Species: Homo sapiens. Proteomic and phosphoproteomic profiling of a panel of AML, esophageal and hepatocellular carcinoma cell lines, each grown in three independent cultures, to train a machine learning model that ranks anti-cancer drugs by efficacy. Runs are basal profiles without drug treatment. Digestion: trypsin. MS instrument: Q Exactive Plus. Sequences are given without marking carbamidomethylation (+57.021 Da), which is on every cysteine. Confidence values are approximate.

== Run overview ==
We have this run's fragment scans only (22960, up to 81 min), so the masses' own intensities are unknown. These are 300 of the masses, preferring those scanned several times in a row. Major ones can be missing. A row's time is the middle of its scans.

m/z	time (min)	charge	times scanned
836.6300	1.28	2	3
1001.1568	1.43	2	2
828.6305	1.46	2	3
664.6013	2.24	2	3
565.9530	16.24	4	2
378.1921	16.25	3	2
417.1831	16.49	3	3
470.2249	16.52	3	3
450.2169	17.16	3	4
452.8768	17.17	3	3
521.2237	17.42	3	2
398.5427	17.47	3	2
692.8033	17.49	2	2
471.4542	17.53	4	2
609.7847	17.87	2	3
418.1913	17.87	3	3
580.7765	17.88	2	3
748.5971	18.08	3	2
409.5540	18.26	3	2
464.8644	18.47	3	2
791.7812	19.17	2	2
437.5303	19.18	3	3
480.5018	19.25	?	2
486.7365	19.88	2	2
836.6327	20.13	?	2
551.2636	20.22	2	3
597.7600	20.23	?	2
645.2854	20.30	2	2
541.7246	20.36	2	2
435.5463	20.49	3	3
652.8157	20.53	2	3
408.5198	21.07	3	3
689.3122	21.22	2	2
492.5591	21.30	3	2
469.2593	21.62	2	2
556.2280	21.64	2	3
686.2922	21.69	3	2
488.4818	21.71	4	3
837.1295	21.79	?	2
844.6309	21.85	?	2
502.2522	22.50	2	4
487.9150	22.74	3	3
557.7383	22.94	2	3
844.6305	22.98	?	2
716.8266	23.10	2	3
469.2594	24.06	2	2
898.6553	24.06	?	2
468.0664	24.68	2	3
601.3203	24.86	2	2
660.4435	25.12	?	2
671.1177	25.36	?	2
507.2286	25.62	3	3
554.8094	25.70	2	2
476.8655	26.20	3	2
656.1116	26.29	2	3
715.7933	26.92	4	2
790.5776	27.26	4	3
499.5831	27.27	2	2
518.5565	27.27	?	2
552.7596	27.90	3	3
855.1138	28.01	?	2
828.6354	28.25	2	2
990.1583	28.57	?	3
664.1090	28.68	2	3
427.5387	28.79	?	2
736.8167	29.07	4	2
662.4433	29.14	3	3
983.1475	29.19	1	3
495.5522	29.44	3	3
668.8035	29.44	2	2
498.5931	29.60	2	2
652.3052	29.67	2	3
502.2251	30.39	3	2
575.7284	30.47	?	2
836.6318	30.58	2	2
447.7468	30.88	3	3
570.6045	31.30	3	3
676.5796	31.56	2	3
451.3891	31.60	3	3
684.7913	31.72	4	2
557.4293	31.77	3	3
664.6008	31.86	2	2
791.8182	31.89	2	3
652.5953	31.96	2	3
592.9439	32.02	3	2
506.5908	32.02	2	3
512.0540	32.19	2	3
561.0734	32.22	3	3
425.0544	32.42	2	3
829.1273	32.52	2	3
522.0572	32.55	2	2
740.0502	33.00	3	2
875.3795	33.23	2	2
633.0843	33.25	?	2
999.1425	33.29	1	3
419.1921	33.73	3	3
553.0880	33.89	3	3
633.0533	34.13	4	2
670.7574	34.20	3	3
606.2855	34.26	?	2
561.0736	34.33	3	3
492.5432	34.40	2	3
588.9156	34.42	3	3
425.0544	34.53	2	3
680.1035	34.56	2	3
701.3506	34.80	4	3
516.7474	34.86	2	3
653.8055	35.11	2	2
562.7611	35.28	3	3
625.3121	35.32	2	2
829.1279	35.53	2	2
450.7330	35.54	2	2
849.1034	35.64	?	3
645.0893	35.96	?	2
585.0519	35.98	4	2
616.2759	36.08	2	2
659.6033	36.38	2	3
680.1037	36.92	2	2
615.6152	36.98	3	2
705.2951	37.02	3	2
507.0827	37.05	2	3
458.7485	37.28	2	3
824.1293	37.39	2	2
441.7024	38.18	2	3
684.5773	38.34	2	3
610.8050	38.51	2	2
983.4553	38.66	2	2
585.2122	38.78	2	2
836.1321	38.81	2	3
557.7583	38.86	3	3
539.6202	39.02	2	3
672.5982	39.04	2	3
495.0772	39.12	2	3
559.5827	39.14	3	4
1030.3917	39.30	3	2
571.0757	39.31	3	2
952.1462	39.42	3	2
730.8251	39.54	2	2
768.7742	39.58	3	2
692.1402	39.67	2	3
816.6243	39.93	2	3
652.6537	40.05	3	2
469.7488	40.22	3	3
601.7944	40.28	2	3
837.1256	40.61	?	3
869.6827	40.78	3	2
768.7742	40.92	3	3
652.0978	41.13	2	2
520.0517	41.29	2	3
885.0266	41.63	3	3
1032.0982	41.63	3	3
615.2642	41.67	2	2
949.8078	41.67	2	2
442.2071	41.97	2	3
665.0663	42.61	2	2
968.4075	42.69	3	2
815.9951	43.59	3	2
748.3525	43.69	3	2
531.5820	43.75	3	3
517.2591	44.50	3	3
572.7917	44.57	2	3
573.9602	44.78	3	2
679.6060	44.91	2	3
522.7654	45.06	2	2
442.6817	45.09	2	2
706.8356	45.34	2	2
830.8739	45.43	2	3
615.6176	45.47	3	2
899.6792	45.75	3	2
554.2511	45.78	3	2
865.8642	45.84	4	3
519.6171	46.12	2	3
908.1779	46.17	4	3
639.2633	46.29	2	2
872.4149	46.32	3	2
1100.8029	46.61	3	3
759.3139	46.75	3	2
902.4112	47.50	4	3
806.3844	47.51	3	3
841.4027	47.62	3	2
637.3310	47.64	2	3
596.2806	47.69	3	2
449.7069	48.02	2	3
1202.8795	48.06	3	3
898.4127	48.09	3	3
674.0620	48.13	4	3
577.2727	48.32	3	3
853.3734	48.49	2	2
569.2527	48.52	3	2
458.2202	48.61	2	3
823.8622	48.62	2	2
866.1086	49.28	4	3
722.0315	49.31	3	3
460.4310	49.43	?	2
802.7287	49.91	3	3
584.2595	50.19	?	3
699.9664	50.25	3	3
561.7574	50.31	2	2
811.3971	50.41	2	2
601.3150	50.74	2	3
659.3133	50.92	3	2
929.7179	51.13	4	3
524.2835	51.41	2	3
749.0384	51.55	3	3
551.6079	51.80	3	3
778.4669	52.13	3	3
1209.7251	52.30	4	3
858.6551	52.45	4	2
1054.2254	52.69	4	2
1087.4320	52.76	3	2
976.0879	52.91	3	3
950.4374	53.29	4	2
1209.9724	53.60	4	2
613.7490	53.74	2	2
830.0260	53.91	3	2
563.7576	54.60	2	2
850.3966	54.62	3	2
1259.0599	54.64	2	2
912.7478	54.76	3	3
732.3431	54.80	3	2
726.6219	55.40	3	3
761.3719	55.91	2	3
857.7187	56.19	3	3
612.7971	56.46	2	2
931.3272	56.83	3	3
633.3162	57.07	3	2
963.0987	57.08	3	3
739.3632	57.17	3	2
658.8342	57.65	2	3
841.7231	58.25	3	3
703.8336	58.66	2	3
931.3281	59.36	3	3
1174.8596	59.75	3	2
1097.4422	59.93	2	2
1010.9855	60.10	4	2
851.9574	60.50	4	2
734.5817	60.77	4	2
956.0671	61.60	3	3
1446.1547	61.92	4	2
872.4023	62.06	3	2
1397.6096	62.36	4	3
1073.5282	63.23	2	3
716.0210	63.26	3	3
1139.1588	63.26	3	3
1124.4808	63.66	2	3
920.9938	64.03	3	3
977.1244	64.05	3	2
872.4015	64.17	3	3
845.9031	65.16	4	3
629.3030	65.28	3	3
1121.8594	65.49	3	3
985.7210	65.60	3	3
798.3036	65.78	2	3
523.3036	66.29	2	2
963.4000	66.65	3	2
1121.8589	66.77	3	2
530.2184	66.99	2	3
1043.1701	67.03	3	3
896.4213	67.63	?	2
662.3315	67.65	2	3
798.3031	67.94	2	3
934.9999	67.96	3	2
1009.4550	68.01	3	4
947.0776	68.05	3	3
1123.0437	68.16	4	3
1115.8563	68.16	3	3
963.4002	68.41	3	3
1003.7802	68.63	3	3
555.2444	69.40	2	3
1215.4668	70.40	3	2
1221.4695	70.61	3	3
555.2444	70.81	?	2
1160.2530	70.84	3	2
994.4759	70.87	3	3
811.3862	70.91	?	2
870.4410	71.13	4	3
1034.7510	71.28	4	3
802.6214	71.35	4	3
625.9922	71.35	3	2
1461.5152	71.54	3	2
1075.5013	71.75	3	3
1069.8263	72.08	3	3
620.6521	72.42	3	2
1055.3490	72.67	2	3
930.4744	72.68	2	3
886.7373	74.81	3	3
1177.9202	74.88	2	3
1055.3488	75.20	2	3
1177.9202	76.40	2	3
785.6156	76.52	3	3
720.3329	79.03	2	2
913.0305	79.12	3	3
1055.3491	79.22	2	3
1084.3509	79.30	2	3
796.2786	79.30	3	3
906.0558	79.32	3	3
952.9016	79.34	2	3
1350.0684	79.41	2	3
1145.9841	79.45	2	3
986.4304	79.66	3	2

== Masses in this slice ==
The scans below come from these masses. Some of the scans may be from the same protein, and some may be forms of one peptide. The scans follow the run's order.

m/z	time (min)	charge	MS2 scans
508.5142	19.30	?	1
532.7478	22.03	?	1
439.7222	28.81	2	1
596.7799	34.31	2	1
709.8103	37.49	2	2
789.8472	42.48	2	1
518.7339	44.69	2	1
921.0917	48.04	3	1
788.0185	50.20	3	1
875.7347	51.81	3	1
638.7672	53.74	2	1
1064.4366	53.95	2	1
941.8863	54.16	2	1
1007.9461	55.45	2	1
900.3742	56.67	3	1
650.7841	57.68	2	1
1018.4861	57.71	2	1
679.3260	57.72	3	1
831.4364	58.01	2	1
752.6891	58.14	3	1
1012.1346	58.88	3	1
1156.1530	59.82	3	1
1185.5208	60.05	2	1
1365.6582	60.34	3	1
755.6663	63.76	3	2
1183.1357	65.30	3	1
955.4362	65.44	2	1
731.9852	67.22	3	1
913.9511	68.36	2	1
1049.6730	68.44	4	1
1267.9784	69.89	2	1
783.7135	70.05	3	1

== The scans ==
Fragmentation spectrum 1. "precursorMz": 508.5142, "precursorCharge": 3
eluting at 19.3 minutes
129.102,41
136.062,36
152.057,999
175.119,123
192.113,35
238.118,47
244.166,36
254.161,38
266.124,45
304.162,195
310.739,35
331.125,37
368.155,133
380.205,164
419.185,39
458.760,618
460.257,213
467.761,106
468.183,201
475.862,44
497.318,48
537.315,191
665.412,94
Peptide matches:
#1 HQSDPS(+79.97)EDEDER (highly likely, 85%)
#2 something else (less likely, 15%)
Source protein: Serine/threonine-protein kinase Sgk3 (SGK3, Q96BR1)
Ions assigned:
m/z 175.119: y1
m/z 304.162: y2
m/z 419.185: y3
m/z 266.124: b2
m/z 468.183: b4
m/z 475.862: precursor-H3PO4(3+)

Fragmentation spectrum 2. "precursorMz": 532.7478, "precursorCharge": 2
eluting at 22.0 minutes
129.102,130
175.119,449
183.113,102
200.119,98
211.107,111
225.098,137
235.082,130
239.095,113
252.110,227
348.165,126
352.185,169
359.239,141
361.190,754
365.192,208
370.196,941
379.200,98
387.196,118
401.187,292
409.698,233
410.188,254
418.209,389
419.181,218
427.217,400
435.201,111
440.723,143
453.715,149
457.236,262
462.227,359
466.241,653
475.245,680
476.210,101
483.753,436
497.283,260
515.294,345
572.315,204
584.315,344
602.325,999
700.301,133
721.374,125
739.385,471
Peptide matches:
#1 INHSSS(+79.97)LAR (about even, 60%)
#2 INHSS(+79.97)SLAR (less likely, 30%)
#3 INHS(+79.97)SSLAR (less likely, 10%)
Source protein: Protein furry homolog-like (FRYL, O94915)
Ions assigned, assuming the first:
m/z 175.119: y1
m/z 359.239: y3
m/z 700.301: y6
m/z 419.181: y7(2+)
m/z 476.210: y8(2+)
m/z 365.192: b3
m/z 515.294: y5-H3PO4
m/z 602.325: y6-H3PO4
m/z 739.385: y7-H3PO4
m/z 370.196: y7-H3PO4(2+)
m/z 427.217: y8-H3PO4(2+)
m/z 211.107: b2-NH3
m/z 348.165: b3-NH3
m/z 435.201: b4-NH3
m/z 225.098: int HS
m/z 252.110: int NH

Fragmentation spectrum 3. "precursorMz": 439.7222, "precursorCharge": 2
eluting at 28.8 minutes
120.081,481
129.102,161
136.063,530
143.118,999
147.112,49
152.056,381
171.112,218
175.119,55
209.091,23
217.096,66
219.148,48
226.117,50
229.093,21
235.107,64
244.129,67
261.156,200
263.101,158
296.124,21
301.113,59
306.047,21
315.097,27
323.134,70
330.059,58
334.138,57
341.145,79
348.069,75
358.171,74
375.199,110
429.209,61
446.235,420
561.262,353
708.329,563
Peptide matches:
#1 AVFDANNK (almost certain, 99%)
Source protein: Active breakpoint cluster region-related protein (ABR, Q12979)
Ions assigned:
m/z 147.112: y1
m/z 261.156: y2
m/z 375.199: y3
m/z 446.235: y4
m/z 561.262: y5
m/z 708.329: y6
m/z 171.112: b2
m/z 129.102: y1-H2O
m/z 244.129: y2-NH3
m/z 358.171: y3-NH3
m/z 429.209: y4-NH3
m/z 143.118: a2
m/z 229.093: int NN
m/z 235.107: int FD-CO
m/z 263.101: int FD
m/z 301.113: int DAN
m/z 334.138: int FDA
m/z 120.081: immonium F

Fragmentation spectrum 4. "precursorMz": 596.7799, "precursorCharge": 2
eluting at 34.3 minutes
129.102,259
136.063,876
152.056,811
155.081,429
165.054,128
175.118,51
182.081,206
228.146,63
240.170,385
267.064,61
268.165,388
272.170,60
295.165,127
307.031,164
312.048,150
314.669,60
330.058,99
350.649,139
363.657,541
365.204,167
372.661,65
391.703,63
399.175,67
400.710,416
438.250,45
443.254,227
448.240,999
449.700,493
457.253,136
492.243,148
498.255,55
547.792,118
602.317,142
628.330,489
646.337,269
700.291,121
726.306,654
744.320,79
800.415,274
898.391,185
Peptide matches:
#1 RAHT(+79.97)PTPGIY (almost certain, 98%)
Source protein: Transformer-2 protein homolog alpha (TRA2A, Q13595)
Ions assigned:
m/z 182.081: y1
m/z 295.165: y2
m/z 228.146: b2
m/z 365.204: b3
m/z 744.320: b6
m/z 372.661: b6(2+)
m/z 898.391: b8
m/z 449.700: b8(2+)
m/z 448.240: b4-H3PO4
m/z 646.337: b6-H3PO4
m/z 726.306: b6-H2O
m/z 363.657: b6-H2O(2+)
m/z 800.415: b8-H3PO4
m/z 400.710: b8-H3PO4(2+)
m/z 457.253: b9-H3PO4(2+)
m/z 547.792: precursor-H3PO4(2+)
m/z 155.081: int PG
m/z 268.165: int PGI

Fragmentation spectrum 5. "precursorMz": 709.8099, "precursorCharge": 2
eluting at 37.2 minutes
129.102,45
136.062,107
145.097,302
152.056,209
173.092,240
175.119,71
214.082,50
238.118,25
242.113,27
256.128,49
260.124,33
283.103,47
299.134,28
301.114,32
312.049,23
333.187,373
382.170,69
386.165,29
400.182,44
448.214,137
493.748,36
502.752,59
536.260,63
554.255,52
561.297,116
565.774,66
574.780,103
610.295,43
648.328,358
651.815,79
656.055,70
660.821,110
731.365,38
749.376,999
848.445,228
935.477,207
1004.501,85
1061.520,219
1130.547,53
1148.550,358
Peptide matches:
#1 TASGS(+79.97)SVTSLDGTR (almost certain, 98%)
Source protein: Protein NDRG1 (NDRG1, Q92597)
Ions assigned:
m/z 175.119: y1
m/z 333.187: y3
m/z 448.214: y4
m/z 561.297: y5
m/z 648.328: y6
m/z 749.376: y7
m/z 848.445: y8
m/z 935.477: y9
m/z 173.092: b2
m/z 260.124: b3
m/z 731.365: y7-H2O
m/z 1004.501: y10-H3PO4
m/z 502.752: y10-H3PO4(2+)
m/z 1061.520: y11-H3PO4
m/z 1148.550: y12-H3PO4
m/z 574.780: y12-H3PO4(2+)
m/z 610.295: y13-H3PO4(2+)
m/z 242.113: b3-H2O
m/z 299.134: b4-H2O
m/z 386.165: b5-H3PO4
m/z 145.097: a2
m/z 660.821: precursor-H3PO4(2+)

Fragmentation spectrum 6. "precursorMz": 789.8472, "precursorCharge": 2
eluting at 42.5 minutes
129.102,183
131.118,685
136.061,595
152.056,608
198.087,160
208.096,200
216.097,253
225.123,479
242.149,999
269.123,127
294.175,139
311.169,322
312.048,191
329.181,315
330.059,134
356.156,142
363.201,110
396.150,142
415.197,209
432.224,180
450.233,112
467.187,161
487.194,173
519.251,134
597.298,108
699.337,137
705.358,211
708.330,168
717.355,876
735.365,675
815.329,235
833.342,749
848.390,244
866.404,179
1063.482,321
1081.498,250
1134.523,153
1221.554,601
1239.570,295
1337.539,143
Peptide matches:
#1 LQSAGSAMPTSSS(+79.97)FK (more likely than not, 80%)
#2 LQSAGSAMPTSS(+79.97)SFK (less likely, 10%)
Source protein: Centrosomal protein of 170 kDa (CEP170, Q5SW79)
Ions assigned, assuming the first:
m/z 833.342: y7
m/z 1337.539: y13
m/z 242.149: b2
m/z 329.181: b3
m/z 129.102: y1-H2O
m/z 363.201: y3-H3PO4
m/z 450.233: y4-H3PO4
m/z 735.365: y7-H3PO4
m/z 815.329: y7-H2O
m/z 866.404: y8-H3PO4
m/z 1081.498: y11-H3PO4
m/z 1239.570: y13-H3PO4
m/z 225.123: b2-NH3
m/z 311.169: b3-H2O
m/z 597.298: b7-H2O
m/z 198.087: int QS-H2O
m/z 216.097: int QS

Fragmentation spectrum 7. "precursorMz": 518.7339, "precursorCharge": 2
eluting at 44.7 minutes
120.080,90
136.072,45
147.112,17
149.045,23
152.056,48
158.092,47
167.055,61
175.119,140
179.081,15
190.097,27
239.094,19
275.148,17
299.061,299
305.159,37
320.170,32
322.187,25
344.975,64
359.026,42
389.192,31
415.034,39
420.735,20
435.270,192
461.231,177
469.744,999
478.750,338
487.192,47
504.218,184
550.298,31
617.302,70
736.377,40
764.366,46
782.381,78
Peptide matches:
#1 RYS(+79.97)DIFR (almost certain, 99%)
Source protein: GEM-interacting protein (GMIP, Q9P107)
Ions assigned:
m/z 175.119: y1
m/z 322.187: y2
m/z 435.270: y3
m/z 550.298: y4
m/z 320.170: b2
m/z 158.092: y1-NH3
m/z 305.159: y2-NH3
m/z 782.381: y6-H3PO4
m/z 389.192: b3-H3PO4
m/z 504.218: b4-H3PO4
m/z 617.302: b5-H3PO4
m/z 764.366: b6-H3PO4
m/z 469.744: precursor-H3PO4(2+)
m/z 120.080: immonium F

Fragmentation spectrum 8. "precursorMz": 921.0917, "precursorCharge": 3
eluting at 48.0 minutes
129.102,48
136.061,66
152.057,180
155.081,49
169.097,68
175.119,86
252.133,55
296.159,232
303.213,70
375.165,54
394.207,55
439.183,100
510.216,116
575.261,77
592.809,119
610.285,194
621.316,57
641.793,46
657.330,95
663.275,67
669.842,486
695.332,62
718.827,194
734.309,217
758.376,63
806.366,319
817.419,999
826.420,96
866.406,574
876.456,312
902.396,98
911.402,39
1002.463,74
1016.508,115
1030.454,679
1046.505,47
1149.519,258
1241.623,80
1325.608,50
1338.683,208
Peptide matches:
#1 SHPPEDAPAQPPTPGPAAS(+79.97)PEQLSFR (highly likely, 90%)
Source protein: Protein scribble homolog (SCRIB, Q14160)
Ions assigned:
m/z 175.119: y1
m/z 876.456: y7
m/z 641.793: y11(2+)
m/z 718.827: y13(2+)
m/z 866.406: y16(2+)
m/z 663.275: b6
m/z 734.309: b7
m/z 902.396: b9
m/z 1030.454: b10
m/z 1325.608: b13
m/z 1016.508: y9-H3PO4
m/z 592.809: y11-H3PO4(2+)
m/z 1241.623: y12-H3PO4
m/z 621.316: y12-H3PO4(2+)
m/z 1338.683: y13-H3PO4
m/z 669.842: y13-H3PO4(2+)
m/z 817.419: y16-H3PO4(2+)
m/z 1002.463: a10
m/z 155.081: int PG
m/z 169.097: int AP
m/z 252.133: int PGP
m/z 296.159: int PPT
m/z 394.207: int PAQP
m/z 439.183: int PPED
m/z 510.216: int PPEDA

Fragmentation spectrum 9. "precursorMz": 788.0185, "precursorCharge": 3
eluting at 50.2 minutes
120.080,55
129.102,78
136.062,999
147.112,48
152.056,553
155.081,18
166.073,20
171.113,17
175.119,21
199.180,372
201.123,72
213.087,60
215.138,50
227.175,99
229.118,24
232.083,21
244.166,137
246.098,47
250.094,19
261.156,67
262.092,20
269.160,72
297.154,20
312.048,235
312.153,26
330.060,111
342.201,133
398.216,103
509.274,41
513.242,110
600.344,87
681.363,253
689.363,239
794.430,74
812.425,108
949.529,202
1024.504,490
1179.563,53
Peptide matches:
#1 IIDLTEDS(+79.97)NEQPDSLVDHNK (about even, 60%)
#2 IIDLT(+79.97)EDSNEQPDSLVDHNK (less likely, 30%)
Source protein: Chromatin assembly factor 1 subunit A (CHAF1A, Q13111)
Ions assigned, assuming the first:
m/z 147.112: y1
m/z 261.156: y2
m/z 398.216: y3
m/z 513.242: y4
m/z 812.425: y7
m/z 1024.504: y9
m/z 227.175: b2
m/z 342.201: b3
m/z 129.102: y1-H2O
m/z 199.180: a2

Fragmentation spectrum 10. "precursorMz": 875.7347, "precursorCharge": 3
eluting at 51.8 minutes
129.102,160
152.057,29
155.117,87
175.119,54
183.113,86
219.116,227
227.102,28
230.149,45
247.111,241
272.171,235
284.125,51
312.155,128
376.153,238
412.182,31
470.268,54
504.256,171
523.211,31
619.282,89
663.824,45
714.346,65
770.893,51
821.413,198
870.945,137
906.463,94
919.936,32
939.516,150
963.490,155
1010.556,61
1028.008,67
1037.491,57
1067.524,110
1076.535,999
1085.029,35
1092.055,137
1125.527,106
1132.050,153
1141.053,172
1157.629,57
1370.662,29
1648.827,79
Peptide matches:
#1 M(+15.99)VEPENAVTITPLRPEDDYS(+79.97)PR (almost certain, 99%)
Source protein: Protein scribble homolog (SCRIB, Q14160)
Ions assigned:
m/z 175.119: y1
m/z 272.171: y2
m/z 919.936: y15(2+)
m/z 1125.527: y19(2+)
m/z 247.111: b2
m/z 376.153: b3
m/z 504.256: y4-H3PO4
m/z 619.282: y5-H3PO4
m/z 663.824: y11-H3PO4(2+)
m/z 714.346: y12-H3PO4(2+)
m/z 770.893: y13-H3PO4(2+)
m/z 821.413: y14-H3PO4(2+)
m/z 870.945: y15-H3PO4(2+)
m/z 906.463: y16-H3PO4(2+)
m/z 963.490: y17-H3PO4(2+)
m/z 1028.008: y18-H3PO4(2+)
m/z 1076.535: y19-H3PO4(2+)
m/z 1141.053: y20-H3PO4(2+)
m/z 183.113: b2-CH4SO
m/z 312.155: b3-CH4SO
m/z 219.116: a2
m/z 227.102: int EP
m/z 412.182: int PENA

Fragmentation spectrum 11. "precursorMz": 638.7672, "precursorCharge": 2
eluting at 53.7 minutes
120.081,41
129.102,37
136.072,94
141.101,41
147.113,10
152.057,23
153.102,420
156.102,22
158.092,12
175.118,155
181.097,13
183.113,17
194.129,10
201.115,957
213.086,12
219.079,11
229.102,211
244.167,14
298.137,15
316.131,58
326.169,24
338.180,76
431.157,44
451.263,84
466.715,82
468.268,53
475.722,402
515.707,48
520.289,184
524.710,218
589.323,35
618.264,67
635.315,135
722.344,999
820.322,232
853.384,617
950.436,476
Peptide matches:
#1 DIPMSDS(+79.97)LYR (almost certain, 99%)
Source protein: Regulator of hemoglobinization and erythroid cell expansion protein (RHEX, Q6ZWK4)
Ions assigned:
m/z 175.118: y1
m/z 338.180: y2
m/z 451.263: y3
m/z 618.264: y4
m/z 820.322: y6
m/z 524.710: y8(2+)
m/z 326.169: b3
m/z 158.092: y1-NH3
m/z 520.289: y4-H3PO4
m/z 635.315: y5-H3PO4
m/z 722.344: y6-H3PO4
m/z 853.384: y7-H3PO4
m/z 950.436: y8-H3PO4
m/z 475.722: y8-H3PO4(2+)
m/z 515.707: y8-H2O(2+)
m/z 219.079: int MS
m/z 316.131: int PMS
m/z 431.157: int PMSD

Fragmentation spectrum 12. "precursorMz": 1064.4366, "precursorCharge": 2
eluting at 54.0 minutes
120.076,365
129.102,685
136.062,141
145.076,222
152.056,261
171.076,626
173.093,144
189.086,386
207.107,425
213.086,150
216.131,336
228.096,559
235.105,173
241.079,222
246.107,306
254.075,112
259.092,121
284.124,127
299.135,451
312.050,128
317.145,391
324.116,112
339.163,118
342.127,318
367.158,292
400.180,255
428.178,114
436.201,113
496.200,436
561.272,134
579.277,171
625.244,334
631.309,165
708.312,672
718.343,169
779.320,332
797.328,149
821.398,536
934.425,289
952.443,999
Peptide matches:
#1 SFSKEELMSS(+79.97)DLEETAGST (about even, 40%)
#2 SFSKEELMS(+79.97)SDLEETAGST (less likely, 35%)
#3 SFSKEELMSSDLEETAGST(+79.97) (less likely, 10%)
#4 SFSKEELMSSDLEETAGS(+79.97)T (less likely, 5%)
Source protein: Nucleolar protein 56 (NOP56, O00567)
Ions assigned, assuming the first:
m/z 436.201: y5
m/z 235.105: b2
m/z 579.277: b5
m/z 708.312: b6
m/z 821.398: b7
m/z 952.443: b8
m/z 189.086: y2-H2O
m/z 246.107: y3-H2O
m/z 317.145: y4-H2O
m/z 561.272: b5-H2O
m/z 934.425: b8-H2O

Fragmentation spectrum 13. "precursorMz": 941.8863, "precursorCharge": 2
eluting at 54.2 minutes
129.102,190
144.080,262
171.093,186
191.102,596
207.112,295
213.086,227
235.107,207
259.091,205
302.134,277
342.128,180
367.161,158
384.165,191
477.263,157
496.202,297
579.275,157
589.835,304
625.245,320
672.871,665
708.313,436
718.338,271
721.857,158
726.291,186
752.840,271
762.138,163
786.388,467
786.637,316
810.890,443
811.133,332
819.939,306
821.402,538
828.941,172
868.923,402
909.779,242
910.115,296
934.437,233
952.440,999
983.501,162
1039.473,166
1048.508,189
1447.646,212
Peptide matches:
#1 SFSKEELMSS(+79.97)DLEETA (highly likely, 85%)
#2 something else (less likely, 15%)
Source protein: Nucleolar protein 56 (NOP56, O00567)
Ions assigned:
m/z 191.102: y2
m/z 235.107: b2
m/z 579.275: b5
m/z 708.313: b6
m/z 821.402: b7
m/z 952.440: b8
m/z 1039.473: b9
m/z 302.134: y3-H2O
m/z 934.437: b8-H2O
m/z 207.112: a2

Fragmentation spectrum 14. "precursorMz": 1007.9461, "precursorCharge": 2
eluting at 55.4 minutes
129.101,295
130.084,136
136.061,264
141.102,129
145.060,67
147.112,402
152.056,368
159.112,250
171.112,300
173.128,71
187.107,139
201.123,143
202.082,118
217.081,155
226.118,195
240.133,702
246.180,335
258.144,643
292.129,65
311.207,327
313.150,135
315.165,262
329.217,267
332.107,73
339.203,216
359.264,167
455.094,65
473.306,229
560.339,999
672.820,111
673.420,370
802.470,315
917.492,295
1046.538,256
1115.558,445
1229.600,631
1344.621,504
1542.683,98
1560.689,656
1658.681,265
Peptide matches:
#1 IGSVSEDNS(+79.97)EDEISNLVK (almost certain, 99%)
Source protein: Acetyl-CoA carboxylase 1 (ACACA, Q13085)
Ions assigned:
m/z 147.112: y1
m/z 246.180: y2
m/z 359.264: y3
m/z 473.306: y4
m/z 560.339: y5
m/z 673.420: y6
m/z 802.470: y7
m/z 917.492: y8
m/z 1046.538: y9
m/z 1658.681: y14
m/z 171.112: b2
m/z 258.144: b3
m/z 129.101: y1-H2O
m/z 130.084: y1-NH3
m/z 1115.558: y10-H3PO4
m/z 1229.600: y11-H3PO4
m/z 1344.621: y12-H3PO4
m/z 672.820: y12-H3PO4(2+)
m/z 1560.689: y14-H3PO4
m/z 240.133: b3-H2O
m/z 339.203: b4-H2O
m/z 145.060: int GS
m/z 159.112: int SV-CO
m/z 173.128: int IS-CO
m/z 187.107: int SV
m/z 201.123: int IS
m/z 202.082: int SN
m/z 217.081: int SE
m/z 315.165: int ISN
m/z 332.107: int SED

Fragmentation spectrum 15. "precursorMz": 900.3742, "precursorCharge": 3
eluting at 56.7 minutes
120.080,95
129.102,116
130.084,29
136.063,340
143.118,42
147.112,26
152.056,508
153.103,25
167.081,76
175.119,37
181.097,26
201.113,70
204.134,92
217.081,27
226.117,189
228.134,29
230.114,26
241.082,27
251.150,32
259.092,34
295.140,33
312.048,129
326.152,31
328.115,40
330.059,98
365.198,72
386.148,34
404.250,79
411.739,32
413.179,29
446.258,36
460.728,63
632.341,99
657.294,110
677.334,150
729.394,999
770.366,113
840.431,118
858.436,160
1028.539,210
Peptide matches:
#1 EESPQCSENQSS(+79.97)PMGLEPPMSLGK (about even, 40%)
#2 EES(+79.97)PQCSENQSSPMGLEPPMSLGK (less likely, 35%)
#3 EESPQCSENQS(+79.97)SPMGLEPPMSLGK (less likely, 10%)
#4 EESPQCS(+79.97)ENQSSPMGLEPPMSLGK (less likely, 5%)
Source protein: Isoform 3 of Ligand-dependent corepressor (LCOR, Q96JN0-3)
Ions assigned, assuming the first:
m/z 147.112: y1
m/z 204.134: y2
m/z 404.250: y4
m/z 632.341: y6
m/z 729.394: y7
m/z 365.198: y7(2+)
m/z 858.436: y8
m/z 1028.539: y10
m/z 259.092: b2
m/z 129.102: y1-H2O
m/z 130.084: y1-NH3
m/z 840.431: y8-H2O
m/z 241.082: b2-H2O
m/z 328.115: b3-H2O
m/z 217.081: int ES
m/z 226.117: int PQ
m/z 326.152: int PPM
m/z 386.148: int PQC

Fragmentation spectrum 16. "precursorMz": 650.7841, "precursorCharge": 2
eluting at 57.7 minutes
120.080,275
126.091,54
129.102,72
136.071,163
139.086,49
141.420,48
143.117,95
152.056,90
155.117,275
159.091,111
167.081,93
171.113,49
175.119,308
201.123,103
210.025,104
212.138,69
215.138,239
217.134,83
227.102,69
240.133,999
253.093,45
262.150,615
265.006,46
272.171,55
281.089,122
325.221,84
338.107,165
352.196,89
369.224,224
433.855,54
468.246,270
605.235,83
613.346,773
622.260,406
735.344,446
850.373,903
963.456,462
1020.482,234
Peptide matches:
#1 S(+79.97)LGLDINMDSR (almost certain, 99%)
Source protein: Centromere protein N (CENPN, Q96H22)
Ions assigned:
m/z 175.119: y1
m/z 262.150: y2
m/z 622.260: y5
m/z 735.344: y6
m/z 850.373: y7
m/z 963.456: y8
m/z 1020.482: y9
m/z 281.089: b2
m/z 338.107: b3
m/z 605.235: y5-NH3
m/z 240.133: b3-H3PO4
m/z 468.246: b5-H3PO4
m/z 253.093: a2
m/z 143.117: int LG-CO
m/z 171.113: int LG

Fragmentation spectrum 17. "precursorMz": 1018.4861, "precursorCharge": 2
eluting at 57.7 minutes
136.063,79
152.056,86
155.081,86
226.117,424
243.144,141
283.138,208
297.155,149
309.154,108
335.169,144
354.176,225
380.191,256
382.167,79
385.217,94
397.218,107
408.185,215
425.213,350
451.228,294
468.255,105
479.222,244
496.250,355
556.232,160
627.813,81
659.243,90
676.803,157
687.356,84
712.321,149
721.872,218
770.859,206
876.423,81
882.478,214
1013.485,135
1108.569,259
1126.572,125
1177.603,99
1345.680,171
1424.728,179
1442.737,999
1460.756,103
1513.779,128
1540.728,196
Peptide matches:
#1 GPQAAAPPAS(+79.97)PEPFAHIQAV (highly likely, 90%)
Source protein: Trafficking protein particle complex subunit 12 (TRAPPC12, Q8WVT3)
Ions assigned:
m/z 882.478: y8
m/z 1108.569: y10
m/z 770.859: y14(2+)
m/z 155.081: b2
m/z 283.138: b3
m/z 354.176: b4
m/z 425.213: b5
m/z 496.250: b6
m/z 1177.603: y11-H3PO4
m/z 1345.680: y13-H3PO4
m/z 1442.737: y14-H3PO4
m/z 721.872: y14-H3PO4(2+)
m/z 1513.779: y15-H3PO4
m/z 408.185: b5-NH3
m/z 479.222: b6-NH3
m/z 397.218: a5
m/z 468.255: a6
m/z 226.117: int PQ
m/z 297.155: int PQA
m/z 659.243: int PPAS(+79.97)PE

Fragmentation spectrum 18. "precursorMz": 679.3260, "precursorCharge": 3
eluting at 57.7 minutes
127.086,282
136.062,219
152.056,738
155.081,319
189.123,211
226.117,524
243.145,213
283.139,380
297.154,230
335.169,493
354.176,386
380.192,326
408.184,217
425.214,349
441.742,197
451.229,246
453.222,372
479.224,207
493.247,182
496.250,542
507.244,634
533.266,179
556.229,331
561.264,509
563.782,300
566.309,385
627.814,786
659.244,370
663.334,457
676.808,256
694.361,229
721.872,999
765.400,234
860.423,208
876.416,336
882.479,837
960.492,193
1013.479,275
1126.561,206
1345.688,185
The same neutral mass as scan 17, in a different charge state and at about the same time. The peaks in common include that scan's b2, b3, b4, b5, b6 and y8.
Peptide matches:
#1 GPQAAAPPAS(+79.97)PEPFAHIQAV (highly likely, 90%)
Source protein: Trafficking protein particle complex subunit 12 (TRAPPC12, Q8WVT3)
Ions assigned:
m/z 189.123: y2
m/z 882.479: y8
m/z 441.742: y8(2+)
m/z 155.081: b2
m/z 283.139: b3
m/z 354.176: b4
m/z 425.214: b5
m/z 496.250: b6
m/z 1345.688: y13-H3PO4
m/z 721.872: y14-H3PO4(2+)
m/z 408.184: b5-NH3
m/z 479.224: b6-NH3
m/z 127.086: a2
m/z 297.154: int PQA
m/z 453.222: int PFAH
m/z 566.309: int PFAHI
m/z 659.244: int PPAS(+79.97)PE
m/z 694.361: int PFAHIQ

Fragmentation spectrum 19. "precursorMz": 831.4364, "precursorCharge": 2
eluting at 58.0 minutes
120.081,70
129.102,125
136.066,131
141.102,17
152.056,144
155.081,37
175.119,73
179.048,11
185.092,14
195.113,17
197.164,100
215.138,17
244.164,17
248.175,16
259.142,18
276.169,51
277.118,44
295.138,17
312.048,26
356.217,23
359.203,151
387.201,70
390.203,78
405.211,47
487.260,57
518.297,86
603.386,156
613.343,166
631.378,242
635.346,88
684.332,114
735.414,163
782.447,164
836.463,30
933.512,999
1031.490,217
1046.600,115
Peptide matches:
#1 KFELLPTPPLS(+79.97)PSR (almost certain, 98%)
Source protein: Myc proto-oncogene protein (MYC, P01106) (or a close relative)
Ions assigned:
m/z 175.119: y1
m/z 359.203: y3
m/z 1031.490: y9
m/z 276.169: b2
m/z 405.211: b3
m/z 518.297: b4
m/z 631.378: b5
m/z 735.414: y7-H3PO4
m/z 836.463: y8-H3PO4
m/z 933.512: y9-H3PO4
m/z 1046.600: y10-H3PO4
m/z 259.142: b2-NH3
m/z 387.201: b3-H2O
m/z 248.175: a2
m/z 603.386: a5
m/z 782.447: precursor-H3PO4(2+)
m/z 185.092: int PS
m/z 195.113: int PP
m/z 277.118: int FE
m/z 356.217: int ELL
m/z 390.203: int FEL
m/z 120.081: immonium F

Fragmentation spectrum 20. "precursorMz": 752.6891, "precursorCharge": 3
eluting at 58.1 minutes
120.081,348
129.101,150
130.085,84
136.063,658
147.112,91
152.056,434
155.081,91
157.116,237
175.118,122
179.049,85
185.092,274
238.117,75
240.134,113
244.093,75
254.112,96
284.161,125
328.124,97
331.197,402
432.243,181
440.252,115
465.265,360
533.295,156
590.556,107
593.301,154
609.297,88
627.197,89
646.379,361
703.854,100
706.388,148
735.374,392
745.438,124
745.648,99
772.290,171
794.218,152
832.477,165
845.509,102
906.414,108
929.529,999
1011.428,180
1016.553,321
Peptide matches:
#1 DSMNATST(+79.97)PAALSPSVLTTPSK (less likely, 35%)
#2 DSMNATS(+79.97)TPAALSPSVLTTPSK (less likely, 20%)
#3 DS(+79.97)MNATSTPAALSPSVLTTPSK (less likely, 20%)
#4 DSMNAT(+79.97)STPAALSPSVLTTPSK (less likely, 10%)
#5 something else (less likely, 15%)
Source protein: Protein HIRA (HIRA, P54198)
Ions assigned, assuming the first:
m/z 147.112: y1
m/z 331.197: y3
m/z 432.243: y4
m/z 533.295: y5
m/z 646.379: y6
m/z 745.438: y7
m/z 832.477: y8
m/z 929.529: y9
m/z 465.265: y9(2+)
m/z 1016.553: y10
m/z 129.101: y1-H2O
m/z 130.085: y1-NH3
m/z 240.134: int PAA
m/z 284.161: int PSV
m/z 440.252: int PAALS

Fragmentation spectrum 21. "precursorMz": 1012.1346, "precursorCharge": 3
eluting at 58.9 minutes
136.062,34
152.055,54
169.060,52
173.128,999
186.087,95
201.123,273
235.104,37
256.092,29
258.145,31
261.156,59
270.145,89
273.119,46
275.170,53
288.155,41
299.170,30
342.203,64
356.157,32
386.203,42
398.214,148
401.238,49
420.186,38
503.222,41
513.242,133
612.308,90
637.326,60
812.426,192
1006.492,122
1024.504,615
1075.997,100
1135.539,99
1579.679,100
Peptide matches:
#1 SIGQSTVIIDLTEDS(+79.97)NEQPDSLVDHNK (more likely than not, 65%)
#2 SIGQSTVIIDLT(+79.97)EDSNEQPDSLVDHNK (less likely, 15%)
#3 SIGQS(+79.97)TVIIDLTEDSNEQPDSLVDHNK (less likely, 5%)
#4 something else (less likely, 15%)
Source protein: Chromatin assembly factor 1 subunit A (CHAF1A, Q13111)
Ions assigned, assuming the first:
m/z 261.156: y2
m/z 398.214: y3
m/z 513.242: y4
m/z 612.308: y5
m/z 812.426: y7
m/z 1024.504: y9
m/z 201.123: b2
m/z 258.145: b3
m/z 386.203: b4
m/z 1006.492: y9-H2O
m/z 1135.539: y10-NH3
m/z 1075.997: y19-H3PO4(2+)
m/z 173.128: a2
m/z 186.087: int GQ
m/z 270.145: int STV-H2O
m/z 273.119: int GQS
m/z 288.155: int STV
m/z 299.170: int IGQ
m/z 342.203: int IID
m/z 401.238: int STVI

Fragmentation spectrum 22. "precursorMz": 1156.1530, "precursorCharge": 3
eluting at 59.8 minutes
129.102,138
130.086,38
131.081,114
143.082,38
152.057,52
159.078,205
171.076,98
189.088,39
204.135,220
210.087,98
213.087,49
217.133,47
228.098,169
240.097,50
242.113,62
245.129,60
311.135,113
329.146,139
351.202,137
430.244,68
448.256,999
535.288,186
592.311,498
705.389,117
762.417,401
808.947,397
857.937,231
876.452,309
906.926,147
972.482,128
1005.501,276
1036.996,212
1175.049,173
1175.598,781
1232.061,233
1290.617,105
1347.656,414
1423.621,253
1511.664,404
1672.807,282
Peptide matches:
#1 ASSTGTES(+79.97)SDDFEERDPDLGDGLENGLGSPFGK (about even, 45%)
#2 ASSTGTESS(+79.97)DDFEERDPDLGDGLENGLGSPFGK (about even, 40%)
#3 ASSTGT(+79.97)ESSDDFEERDPDLGDGLENGLGSPFGK (less likely, 10%)
Source protein: GEM-interacting protein (GMIP, Q9P107)
Ions assigned, assuming the first:
m/z 204.135: y2
m/z 351.202: y3
m/z 448.256: y4
m/z 535.288: y5
m/z 592.311: y6
m/z 705.389: y7
m/z 762.417: y8
m/z 876.452: y9
m/z 1005.501: y10
m/z 1175.598: y12
m/z 1290.617: y13
m/z 1347.656: y14
m/z 1672.807: y17
m/z 972.482: y19(2+)
m/z 1036.996: y20(2+)
m/z 1175.049: y22(2+)
m/z 159.078: b2
m/z 129.102: y1-H2O
m/z 130.086: y1-NH3
m/z 430.244: y4-H2O
m/z 1511.664: y29-H3PO4(2+)
m/z 228.098: b3-H2O
m/z 329.146: b4-H2O
m/z 131.081: a2
m/z 171.076: int ST-H2O
m/z 189.088: int ST
m/z 213.087: int DP
m/z 217.133: int PF-CO
m/z 242.113: int GSP
m/z 245.129: int PF

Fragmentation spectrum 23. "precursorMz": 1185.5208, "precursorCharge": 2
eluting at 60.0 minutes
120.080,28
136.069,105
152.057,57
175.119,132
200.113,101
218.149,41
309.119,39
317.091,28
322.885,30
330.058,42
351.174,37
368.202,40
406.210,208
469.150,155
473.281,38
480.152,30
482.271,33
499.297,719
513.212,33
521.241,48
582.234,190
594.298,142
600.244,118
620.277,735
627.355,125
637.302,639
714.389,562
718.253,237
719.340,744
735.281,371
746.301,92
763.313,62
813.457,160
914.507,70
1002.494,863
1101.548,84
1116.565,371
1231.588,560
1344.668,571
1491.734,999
Peptide matches:
#1 YSSCS(+79.97)TIFLDDSTVSQPNLR (about even, 50%)
#2 YSSCST(+79.97)IFLDDSTVSQPNLR (less likely, 20%)
#3 YSS(+79.97)CSTIFLDDSTVSQPNLR (less likely, 15%)
#4 YS(+79.97)SCSTIFLDDSTVSQPNLR (less likely, 10%)
Source protein: Cyclin-Y-like protein 1 (CCNYL1, Q8N7R7)
Ions assigned, assuming the first:
m/z 175.119: y1
m/z 499.297: y4
m/z 627.355: y5
m/z 714.389: y6
m/z 813.457: y7
m/z 914.507: y8
m/z 1116.565: y10
m/z 1231.588: y11
m/z 1344.668: y12
m/z 1491.734: y13
m/z 482.271: y4-NH3
m/z 480.152: b4-H2O
m/z 120.080: immonium F

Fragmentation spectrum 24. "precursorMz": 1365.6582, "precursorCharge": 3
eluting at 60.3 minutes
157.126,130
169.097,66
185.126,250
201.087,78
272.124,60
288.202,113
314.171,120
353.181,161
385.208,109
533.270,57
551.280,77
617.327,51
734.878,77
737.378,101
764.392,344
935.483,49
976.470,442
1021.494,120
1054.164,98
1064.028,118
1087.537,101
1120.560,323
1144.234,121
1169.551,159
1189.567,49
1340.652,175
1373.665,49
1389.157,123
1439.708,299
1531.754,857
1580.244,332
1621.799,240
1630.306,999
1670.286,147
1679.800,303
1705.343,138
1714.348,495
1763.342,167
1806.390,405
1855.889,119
Peptide matches:
#1 LAEAPSPAPTPSPTPVEDLGPQTSTSPGRLS(+79.97)PDFAEELR (more likely than not, 80%)
#2 LAEAPSPAPTPSPTPVEDLGPQTSTS(+79.97)PGRLSPDFAEELR (less likely, 5%)
#3 something else (less likely, 15%)
Source protein: a variant or close relative of Protein scribble homolog (SCRIB, Q14160)
Ions assigned, assuming the first:
m/z 288.202: y2
m/z 617.327: y5
m/z 764.392: y6
m/z 976.470: y8
m/z 1169.551: y21(2+)
m/z 1679.800: y31(2+)
m/z 1855.889: y35(2+)
m/z 185.126: b2
m/z 314.171: b3
m/z 385.208: b4
m/z 737.378: b8
m/z 935.483: b10
m/z 734.878: y13-H3PO4(2+)
m/z 1064.028: y20-H3PO4(2+)
m/z 1120.560: y21-H3PO4(2+)
m/z 1340.652: y25-H3PO4(2+)
m/z 1439.708: y27-H3PO4(2+)
m/z 1531.754: y29-H3PO4(2+)
m/z 551.280: b6-H2O
m/z 169.097: int AP
m/z 201.087: int AE
m/z 272.124: int AEA
m/z 353.181: int APSP

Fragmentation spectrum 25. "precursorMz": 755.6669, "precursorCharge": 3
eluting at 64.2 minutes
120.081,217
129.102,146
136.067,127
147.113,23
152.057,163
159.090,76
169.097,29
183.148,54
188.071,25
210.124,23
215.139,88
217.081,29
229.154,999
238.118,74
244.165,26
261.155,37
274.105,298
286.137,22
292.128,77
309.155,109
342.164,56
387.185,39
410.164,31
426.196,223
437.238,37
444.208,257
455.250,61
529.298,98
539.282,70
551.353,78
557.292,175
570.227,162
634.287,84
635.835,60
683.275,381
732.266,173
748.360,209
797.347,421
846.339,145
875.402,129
Peptide matches: unassigned

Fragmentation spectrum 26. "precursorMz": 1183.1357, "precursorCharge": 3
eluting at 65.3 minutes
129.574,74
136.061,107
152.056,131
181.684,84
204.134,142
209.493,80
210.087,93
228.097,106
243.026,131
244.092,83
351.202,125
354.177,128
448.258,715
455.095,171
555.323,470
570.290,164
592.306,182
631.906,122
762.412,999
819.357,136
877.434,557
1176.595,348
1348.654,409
Peptide matches:
#1 AS(+79.97)S(+79.97)TGTESSDDFEERDPDLGDGLEN(+0.98)GLGSPFGK (highly likely, 90%)
Source protein: GEM-interacting protein (GMIP, Q9P107)
Ions assigned:
m/z 204.134: y2
m/z 351.202: y3
m/z 448.258: y4
m/z 592.306: y6
m/z 762.412: y8
m/z 877.434: y9
m/z 1176.595: y12
m/z 1348.654: y14

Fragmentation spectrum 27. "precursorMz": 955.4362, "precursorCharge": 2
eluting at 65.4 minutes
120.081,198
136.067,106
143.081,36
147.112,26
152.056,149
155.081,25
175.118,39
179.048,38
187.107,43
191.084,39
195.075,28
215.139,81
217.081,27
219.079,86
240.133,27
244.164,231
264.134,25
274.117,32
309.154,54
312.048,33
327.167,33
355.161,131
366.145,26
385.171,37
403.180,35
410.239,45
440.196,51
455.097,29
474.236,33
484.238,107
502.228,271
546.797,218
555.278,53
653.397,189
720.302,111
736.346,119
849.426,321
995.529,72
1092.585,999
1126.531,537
Peptide matches:
#1 SMFGS(+79.97)LDPPNMPQALPK (more likely than not, 80%)
#2 something else (less likely, 20%)
Source protein: Phosphoinositide 3-kinase regulatory subunit 4 (PIK3R4, Q99570), if the peptide is right
Ions assigned:
m/z 147.112: y1
m/z 244.164: y2
m/z 653.397: y6
m/z 995.529: y9
m/z 1092.585: y10
m/z 546.797: y10(2+)
m/z 219.079: b2
m/z 366.145: b3
m/z 720.302: b7-H3PO4
m/z 191.084: a2
m/z 309.154: int PPN
m/z 410.239: int PQAL
m/z 440.196: int PPNM
m/z 120.081: immonium F

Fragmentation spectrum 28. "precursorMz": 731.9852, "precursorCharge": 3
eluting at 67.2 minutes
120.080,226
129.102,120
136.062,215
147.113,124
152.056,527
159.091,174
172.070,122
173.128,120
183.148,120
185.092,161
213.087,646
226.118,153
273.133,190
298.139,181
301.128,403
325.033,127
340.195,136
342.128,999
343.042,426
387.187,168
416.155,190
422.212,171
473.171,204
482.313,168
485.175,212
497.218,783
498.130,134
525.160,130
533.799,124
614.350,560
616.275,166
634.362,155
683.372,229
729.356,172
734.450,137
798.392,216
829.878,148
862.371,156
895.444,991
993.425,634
Peptide matches:
#1 NWDSLIPDEMPDS(+79.97)PIQEK (almost certain, 99%)
Source protein: Pericentrin (PCNT, O95613)
Ions assigned:
m/z 147.113: y1
m/z 614.350: y5
m/z 993.425: y8
m/z 497.218: y8(2+)
m/z 301.128: b2
m/z 416.155: b3
m/z 616.275: b5
m/z 729.356: b6
m/z 129.102: y1-H2O
m/z 387.187: y3-NH3
m/z 683.372: y6-H3PO4
m/z 798.392: y7-H3PO4
m/z 895.444: y8-H3PO4
m/z 485.175: b4-H2O
m/z 273.133: a2
m/z 185.092: int PD-CO
m/z 213.087: int PD
m/z 342.128: int PDE
m/z 473.171: int PDEM
m/z 159.091: immonium W

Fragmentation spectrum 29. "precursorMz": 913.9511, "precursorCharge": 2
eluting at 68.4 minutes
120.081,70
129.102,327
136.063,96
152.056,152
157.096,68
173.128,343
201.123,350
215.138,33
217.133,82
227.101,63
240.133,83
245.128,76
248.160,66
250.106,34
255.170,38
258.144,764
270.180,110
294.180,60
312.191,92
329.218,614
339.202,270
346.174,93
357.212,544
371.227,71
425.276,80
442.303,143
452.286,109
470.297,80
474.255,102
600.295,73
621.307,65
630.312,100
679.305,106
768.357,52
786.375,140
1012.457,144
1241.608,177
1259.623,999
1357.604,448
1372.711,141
Peptide matches:
#1 SLGVLPFTLNSGS(+79.97)PEKT (more likely than not, 80%)
#2 SLGVLPFTLNS(+79.97)GSPEKT (less likely, 10%)
#3 something else (less likely, 10%)
Source protein: Condensin-2 complex subunit D3 (NCAPD3, P42695)
Ions assigned, assuming the first:
m/z 248.160: y2
m/z 474.255: y4
m/z 1357.604: y12
m/z 679.305: y12(2+)
m/z 201.123: b2
m/z 258.144: b3
m/z 357.212: b4
m/z 470.297: b5
m/z 600.295: y6-H3PO4
m/z 1259.623: y12-H3PO4
m/z 630.312: y12-H3PO4(2+)
m/z 1372.711: y13-H3PO4
m/z 240.133: b3-H2O
m/z 339.202: b4-H2O
m/z 452.286: b5-H2O
m/z 173.128: a2
m/z 329.218: a4
m/z 442.303: a5
m/z 129.102: int GV-CO
m/z 157.096: int GV
m/z 215.138: int TL
m/z 217.133: int PF-CO
m/z 227.101: int PE
m/z 245.128: int PF
m/z 270.180: int LGV
m/z 346.174: int PFT
m/z 120.081: immonium F

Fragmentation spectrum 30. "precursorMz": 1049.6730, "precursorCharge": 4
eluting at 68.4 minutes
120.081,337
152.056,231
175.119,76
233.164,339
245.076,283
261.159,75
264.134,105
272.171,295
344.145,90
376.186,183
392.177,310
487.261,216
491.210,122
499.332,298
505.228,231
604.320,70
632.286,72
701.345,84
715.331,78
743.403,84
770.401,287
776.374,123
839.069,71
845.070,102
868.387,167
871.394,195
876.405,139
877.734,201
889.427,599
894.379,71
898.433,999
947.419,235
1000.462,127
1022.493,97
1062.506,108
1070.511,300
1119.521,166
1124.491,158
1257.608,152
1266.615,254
Peptide matches:
#1 IFDEVMGCFSDS(+79.97)PPQS(+79.97)PTFPEAGHTS(+79.97)LYDEDKVPR (about even, 40%)
#2 IFDEVMGCFSDS(+79.97)PPQS(+79.97)PTFPEAGHT(+79.97)SLYDEDKVPR (less likely, 15%)
#3 IFDEVMGCFS(+79.97)DS(+79.97)PPQSPTFPEAGHTS(+79.97)LYDEDKVPR (less likely, 10%)
#4 IFDEVMGCFS(+79.97)DSPPQS(+79.97)PTFPEAGHTS(+79.97)LYDEDKVPR (less likely, 10%)
#5 something else (less likely, 25%)
Source protein: Acetyl-CoA carboxylase 1 (ACACA, Q13085), if the peptide is right
Ions assigned, assuming the first:
m/z 175.119: y1
m/z 272.171: y2
m/z 499.332: y4
m/z 743.403: y6
m/z 947.419: y16(2+)
m/z 261.159: b2
m/z 376.186: b3
m/z 505.228: b4
m/z 898.433: y16-H3PO4(2+)
m/z 1022.493: y18-H3PO4(2+)
m/z 233.164: a2
m/z 344.145: int DEV
m/z 392.177: int LYD
m/z 491.210: int FDEV
m/z 120.081: immonium F

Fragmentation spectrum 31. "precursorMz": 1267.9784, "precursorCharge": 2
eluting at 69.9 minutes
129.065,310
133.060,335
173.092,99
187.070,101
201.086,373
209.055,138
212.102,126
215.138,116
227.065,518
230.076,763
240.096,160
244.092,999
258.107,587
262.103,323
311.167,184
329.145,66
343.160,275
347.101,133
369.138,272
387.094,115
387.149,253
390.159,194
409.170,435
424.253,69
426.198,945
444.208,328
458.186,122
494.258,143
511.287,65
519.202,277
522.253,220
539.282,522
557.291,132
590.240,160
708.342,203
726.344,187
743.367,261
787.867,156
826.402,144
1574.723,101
Peptide matches:
#1 DNLTLWTSDS(+79.97)AGEECDAAEGAEN (about even, 60%)
#2 DNLTLWTS(+79.97)DSAGEECDAAEGAEN (less likely, 15%)
#3 DNLTLWT(+79.97)SDSAGEECDAAEGAEN (less likely, 10%)
Source protein: 14-3-3 protein theta (YWHAQ, P27348)
Ions assigned, assuming the first:
m/z 133.060: y1
m/z 262.103: y2
m/z 390.159: y4
m/z 519.202: y5
m/z 590.240: y6
m/z 230.076: b2
m/z 343.160: b3
m/z 444.208: b4
m/z 557.291: b5
m/z 743.367: b6
m/z 244.092: y2-H2O
m/z 426.198: b4-H2O
m/z 539.282: b5-H2O
m/z 726.344: b6-NH3
m/z 826.402: b7-H2O
m/z 129.065: int AG
m/z 173.092: int AE-CO
m/z 187.070: int GE
m/z 201.086: int AE
m/z 215.138: int LT
m/z 240.096: int AGE-H2O
m/z 258.107: int AGE
m/z 329.145: int AAEG
m/z 347.101: int CDA
m/z 387.149: int AGEE

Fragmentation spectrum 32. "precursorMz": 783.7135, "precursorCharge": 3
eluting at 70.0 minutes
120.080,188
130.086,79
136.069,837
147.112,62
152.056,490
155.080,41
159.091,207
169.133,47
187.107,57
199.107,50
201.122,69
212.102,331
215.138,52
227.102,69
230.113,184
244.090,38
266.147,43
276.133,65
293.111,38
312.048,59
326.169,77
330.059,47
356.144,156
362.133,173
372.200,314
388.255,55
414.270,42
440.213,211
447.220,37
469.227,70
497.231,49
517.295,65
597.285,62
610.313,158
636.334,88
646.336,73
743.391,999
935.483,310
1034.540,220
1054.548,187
Peptide matches:
#1 LGPGGLDPVEVYES(+79.97)LPEELQK (about even, 55%)
#2 LGPGGLDPVEVY(+79.97)ESLPEELQK (less likely, 35%)
Source protein: Hsp90 co-chaperone Cdc37 (CDC37, Q16543)
Ions assigned, assuming the first:
m/z 147.112: y1
m/z 388.255: y3
m/z 517.295: y4
m/z 646.336: y5
m/z 743.391: y6
m/z 372.200: y6(2+)
m/z 610.313: b7
m/z 935.483: b10
m/z 1034.540: b11
m/z 130.086: y1-NH3
m/z 1054.548: y9-H3PO4
m/z 212.102: int GPG
m/z 326.169: int LDP
m/z 356.144: int PEE
m/z 440.213: int PGGLD
m/z 469.227: int LPEE
m/z 597.285: int PEELQ

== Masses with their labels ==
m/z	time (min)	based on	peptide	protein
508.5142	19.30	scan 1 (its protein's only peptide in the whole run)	HQSDPS(+79.97)EDEDER	SGK3 (rests on one peptide)
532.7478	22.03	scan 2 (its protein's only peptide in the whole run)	INHSSS(+79.97)LAR (site uncertain)	FRYL (rests on one peptide)
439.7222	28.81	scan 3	AVFDANNK	ABR
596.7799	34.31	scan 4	RAHT(+79.97)PTPGIY	TRA2A
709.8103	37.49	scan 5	TASGS(+79.97)SVTSLDGTR	NDRG1
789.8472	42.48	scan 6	LQSAGSAMPTSSS(+79.97)FK (site uncertain)	CEP170
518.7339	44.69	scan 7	RYS(+79.97)DIFR	GMIP
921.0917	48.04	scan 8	SHPPEDAPAQPPTPGPAAS(+79.97)PEQLSFR	SCRIB
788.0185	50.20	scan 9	IIDLTEDS(+79.97)NEQPDSLVDHNK (site uncertain)	CHAF1A
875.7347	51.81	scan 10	M(+15.99)VEPENAVTITPLRPEDDYS(+79.97)PR	SCRIB
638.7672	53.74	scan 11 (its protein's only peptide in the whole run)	DIPMSDS(+79.97)LYR	RHEX (rests on one peptide)
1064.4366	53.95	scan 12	SFSKEELMSS(+79.97)DLEETAGST (site uncertain)	NOP56
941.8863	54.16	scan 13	SFSKEELMSS(+79.97)DLEETA	NOP56
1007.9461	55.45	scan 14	IGSVSEDNS(+79.97)EDEISNLVK	ACACA
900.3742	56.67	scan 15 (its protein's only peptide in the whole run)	EESPQCSENQSS(+79.97)PMGLEPPMSLGK (site uncertain)	LCOR (rests on one peptide)
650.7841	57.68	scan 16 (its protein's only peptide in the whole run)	S(+79.97)LGLDINMDSR	CENPN (rests on one peptide)
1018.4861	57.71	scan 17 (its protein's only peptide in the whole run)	GPQAAAPPAS(+79.97)PEPFAHIQAV	TRAPPC12 (rests on one peptide)
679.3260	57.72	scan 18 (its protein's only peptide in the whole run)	GPQAAAPPAS(+79.97)PEPFAHIQAV	TRAPPC12 (rests on one peptide)
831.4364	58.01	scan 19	KFELLPTPPLS(+79.97)PSR	MYC (or a close relative)
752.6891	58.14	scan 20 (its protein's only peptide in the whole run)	DSMNATST(+79.97)PAALSPSVLTTPSK (site uncertain)	HIRA (rests on one peptide)
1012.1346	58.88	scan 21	SIGQSTVIIDLTEDS(+79.97)NEQPDSLVDHNK (site uncertain)	CHAF1A
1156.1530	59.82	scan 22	ASSTGTES(+79.97)SDDFEERDPDLGDGLENGLGSPFGK (site uncertain)	GMIP
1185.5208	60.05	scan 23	YSSCS(+79.97)TIFLDDSTVSQPNLR (site uncertain)	CCNYL1
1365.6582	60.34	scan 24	LAEAPSPAPTPSPTPVEDLGPQTSTSPGRLS(+79.97)PDFAEELR (site uncertain)	a variant or close relative of SCRIB
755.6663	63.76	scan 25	unlabelled	-
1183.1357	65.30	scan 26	AS(+79.97)S(+79.97)TGTESSDDFEERDPDLGDGLEN(+0.98)GLGSPFGK	GMIP
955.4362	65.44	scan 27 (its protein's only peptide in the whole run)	SMFGS(+79.97)LDPPNMPQALPK (uncertain)	PIK3R4, if the peptide is right (rests on one peptide)
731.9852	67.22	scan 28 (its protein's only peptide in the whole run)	NWDSLIPDEMPDS(+79.97)PIQEK	PCNT (rests on one peptide)
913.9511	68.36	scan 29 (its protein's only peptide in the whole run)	SLGVLPFTLNSGS(+79.97)PEKT (site uncertain)	NCAPD3 (rests on one peptide)
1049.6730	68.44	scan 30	IFDEVMGCFSDS(+79.97)PPQS(+79.97)PTFPEAGHTS(+79.97)LYDEDKVPR (only a guess)	ACACA, if the peptide is right
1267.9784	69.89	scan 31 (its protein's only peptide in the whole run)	DNLTLWTSDS(+79.97)AGEECDAAEGAEN (site uncertain)	YWHAQ (rests on one peptide)
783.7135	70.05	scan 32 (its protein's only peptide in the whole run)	LGPGGLDPVEVYES(+79.97)LPEELQK (site uncertain)	CDC37 (rests on one peptide)

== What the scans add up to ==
- Scans 7, 22 and 26: 2 peptides of GEM-interacting protein (GMIP, Q9P107). These scans cover residues 17-23 and 452-484 of its 970 residues.
- Scans 8, 10 and 24: 3 peptides of Protein scribble homolog (SCRIB, Q14160) or of its close relatives.
- Scans 9 and 21: 2 peptides of Chromatin assembly factor 1 subunit A (CHAF1A, Q13111). These scans cover residues 109-135 of its 956 residues.
- Scans 12 and 13: 2 peptides of Nucleolar protein 56 (NOP56, O00567). These scans cover residues 511-529 of its 594 residues.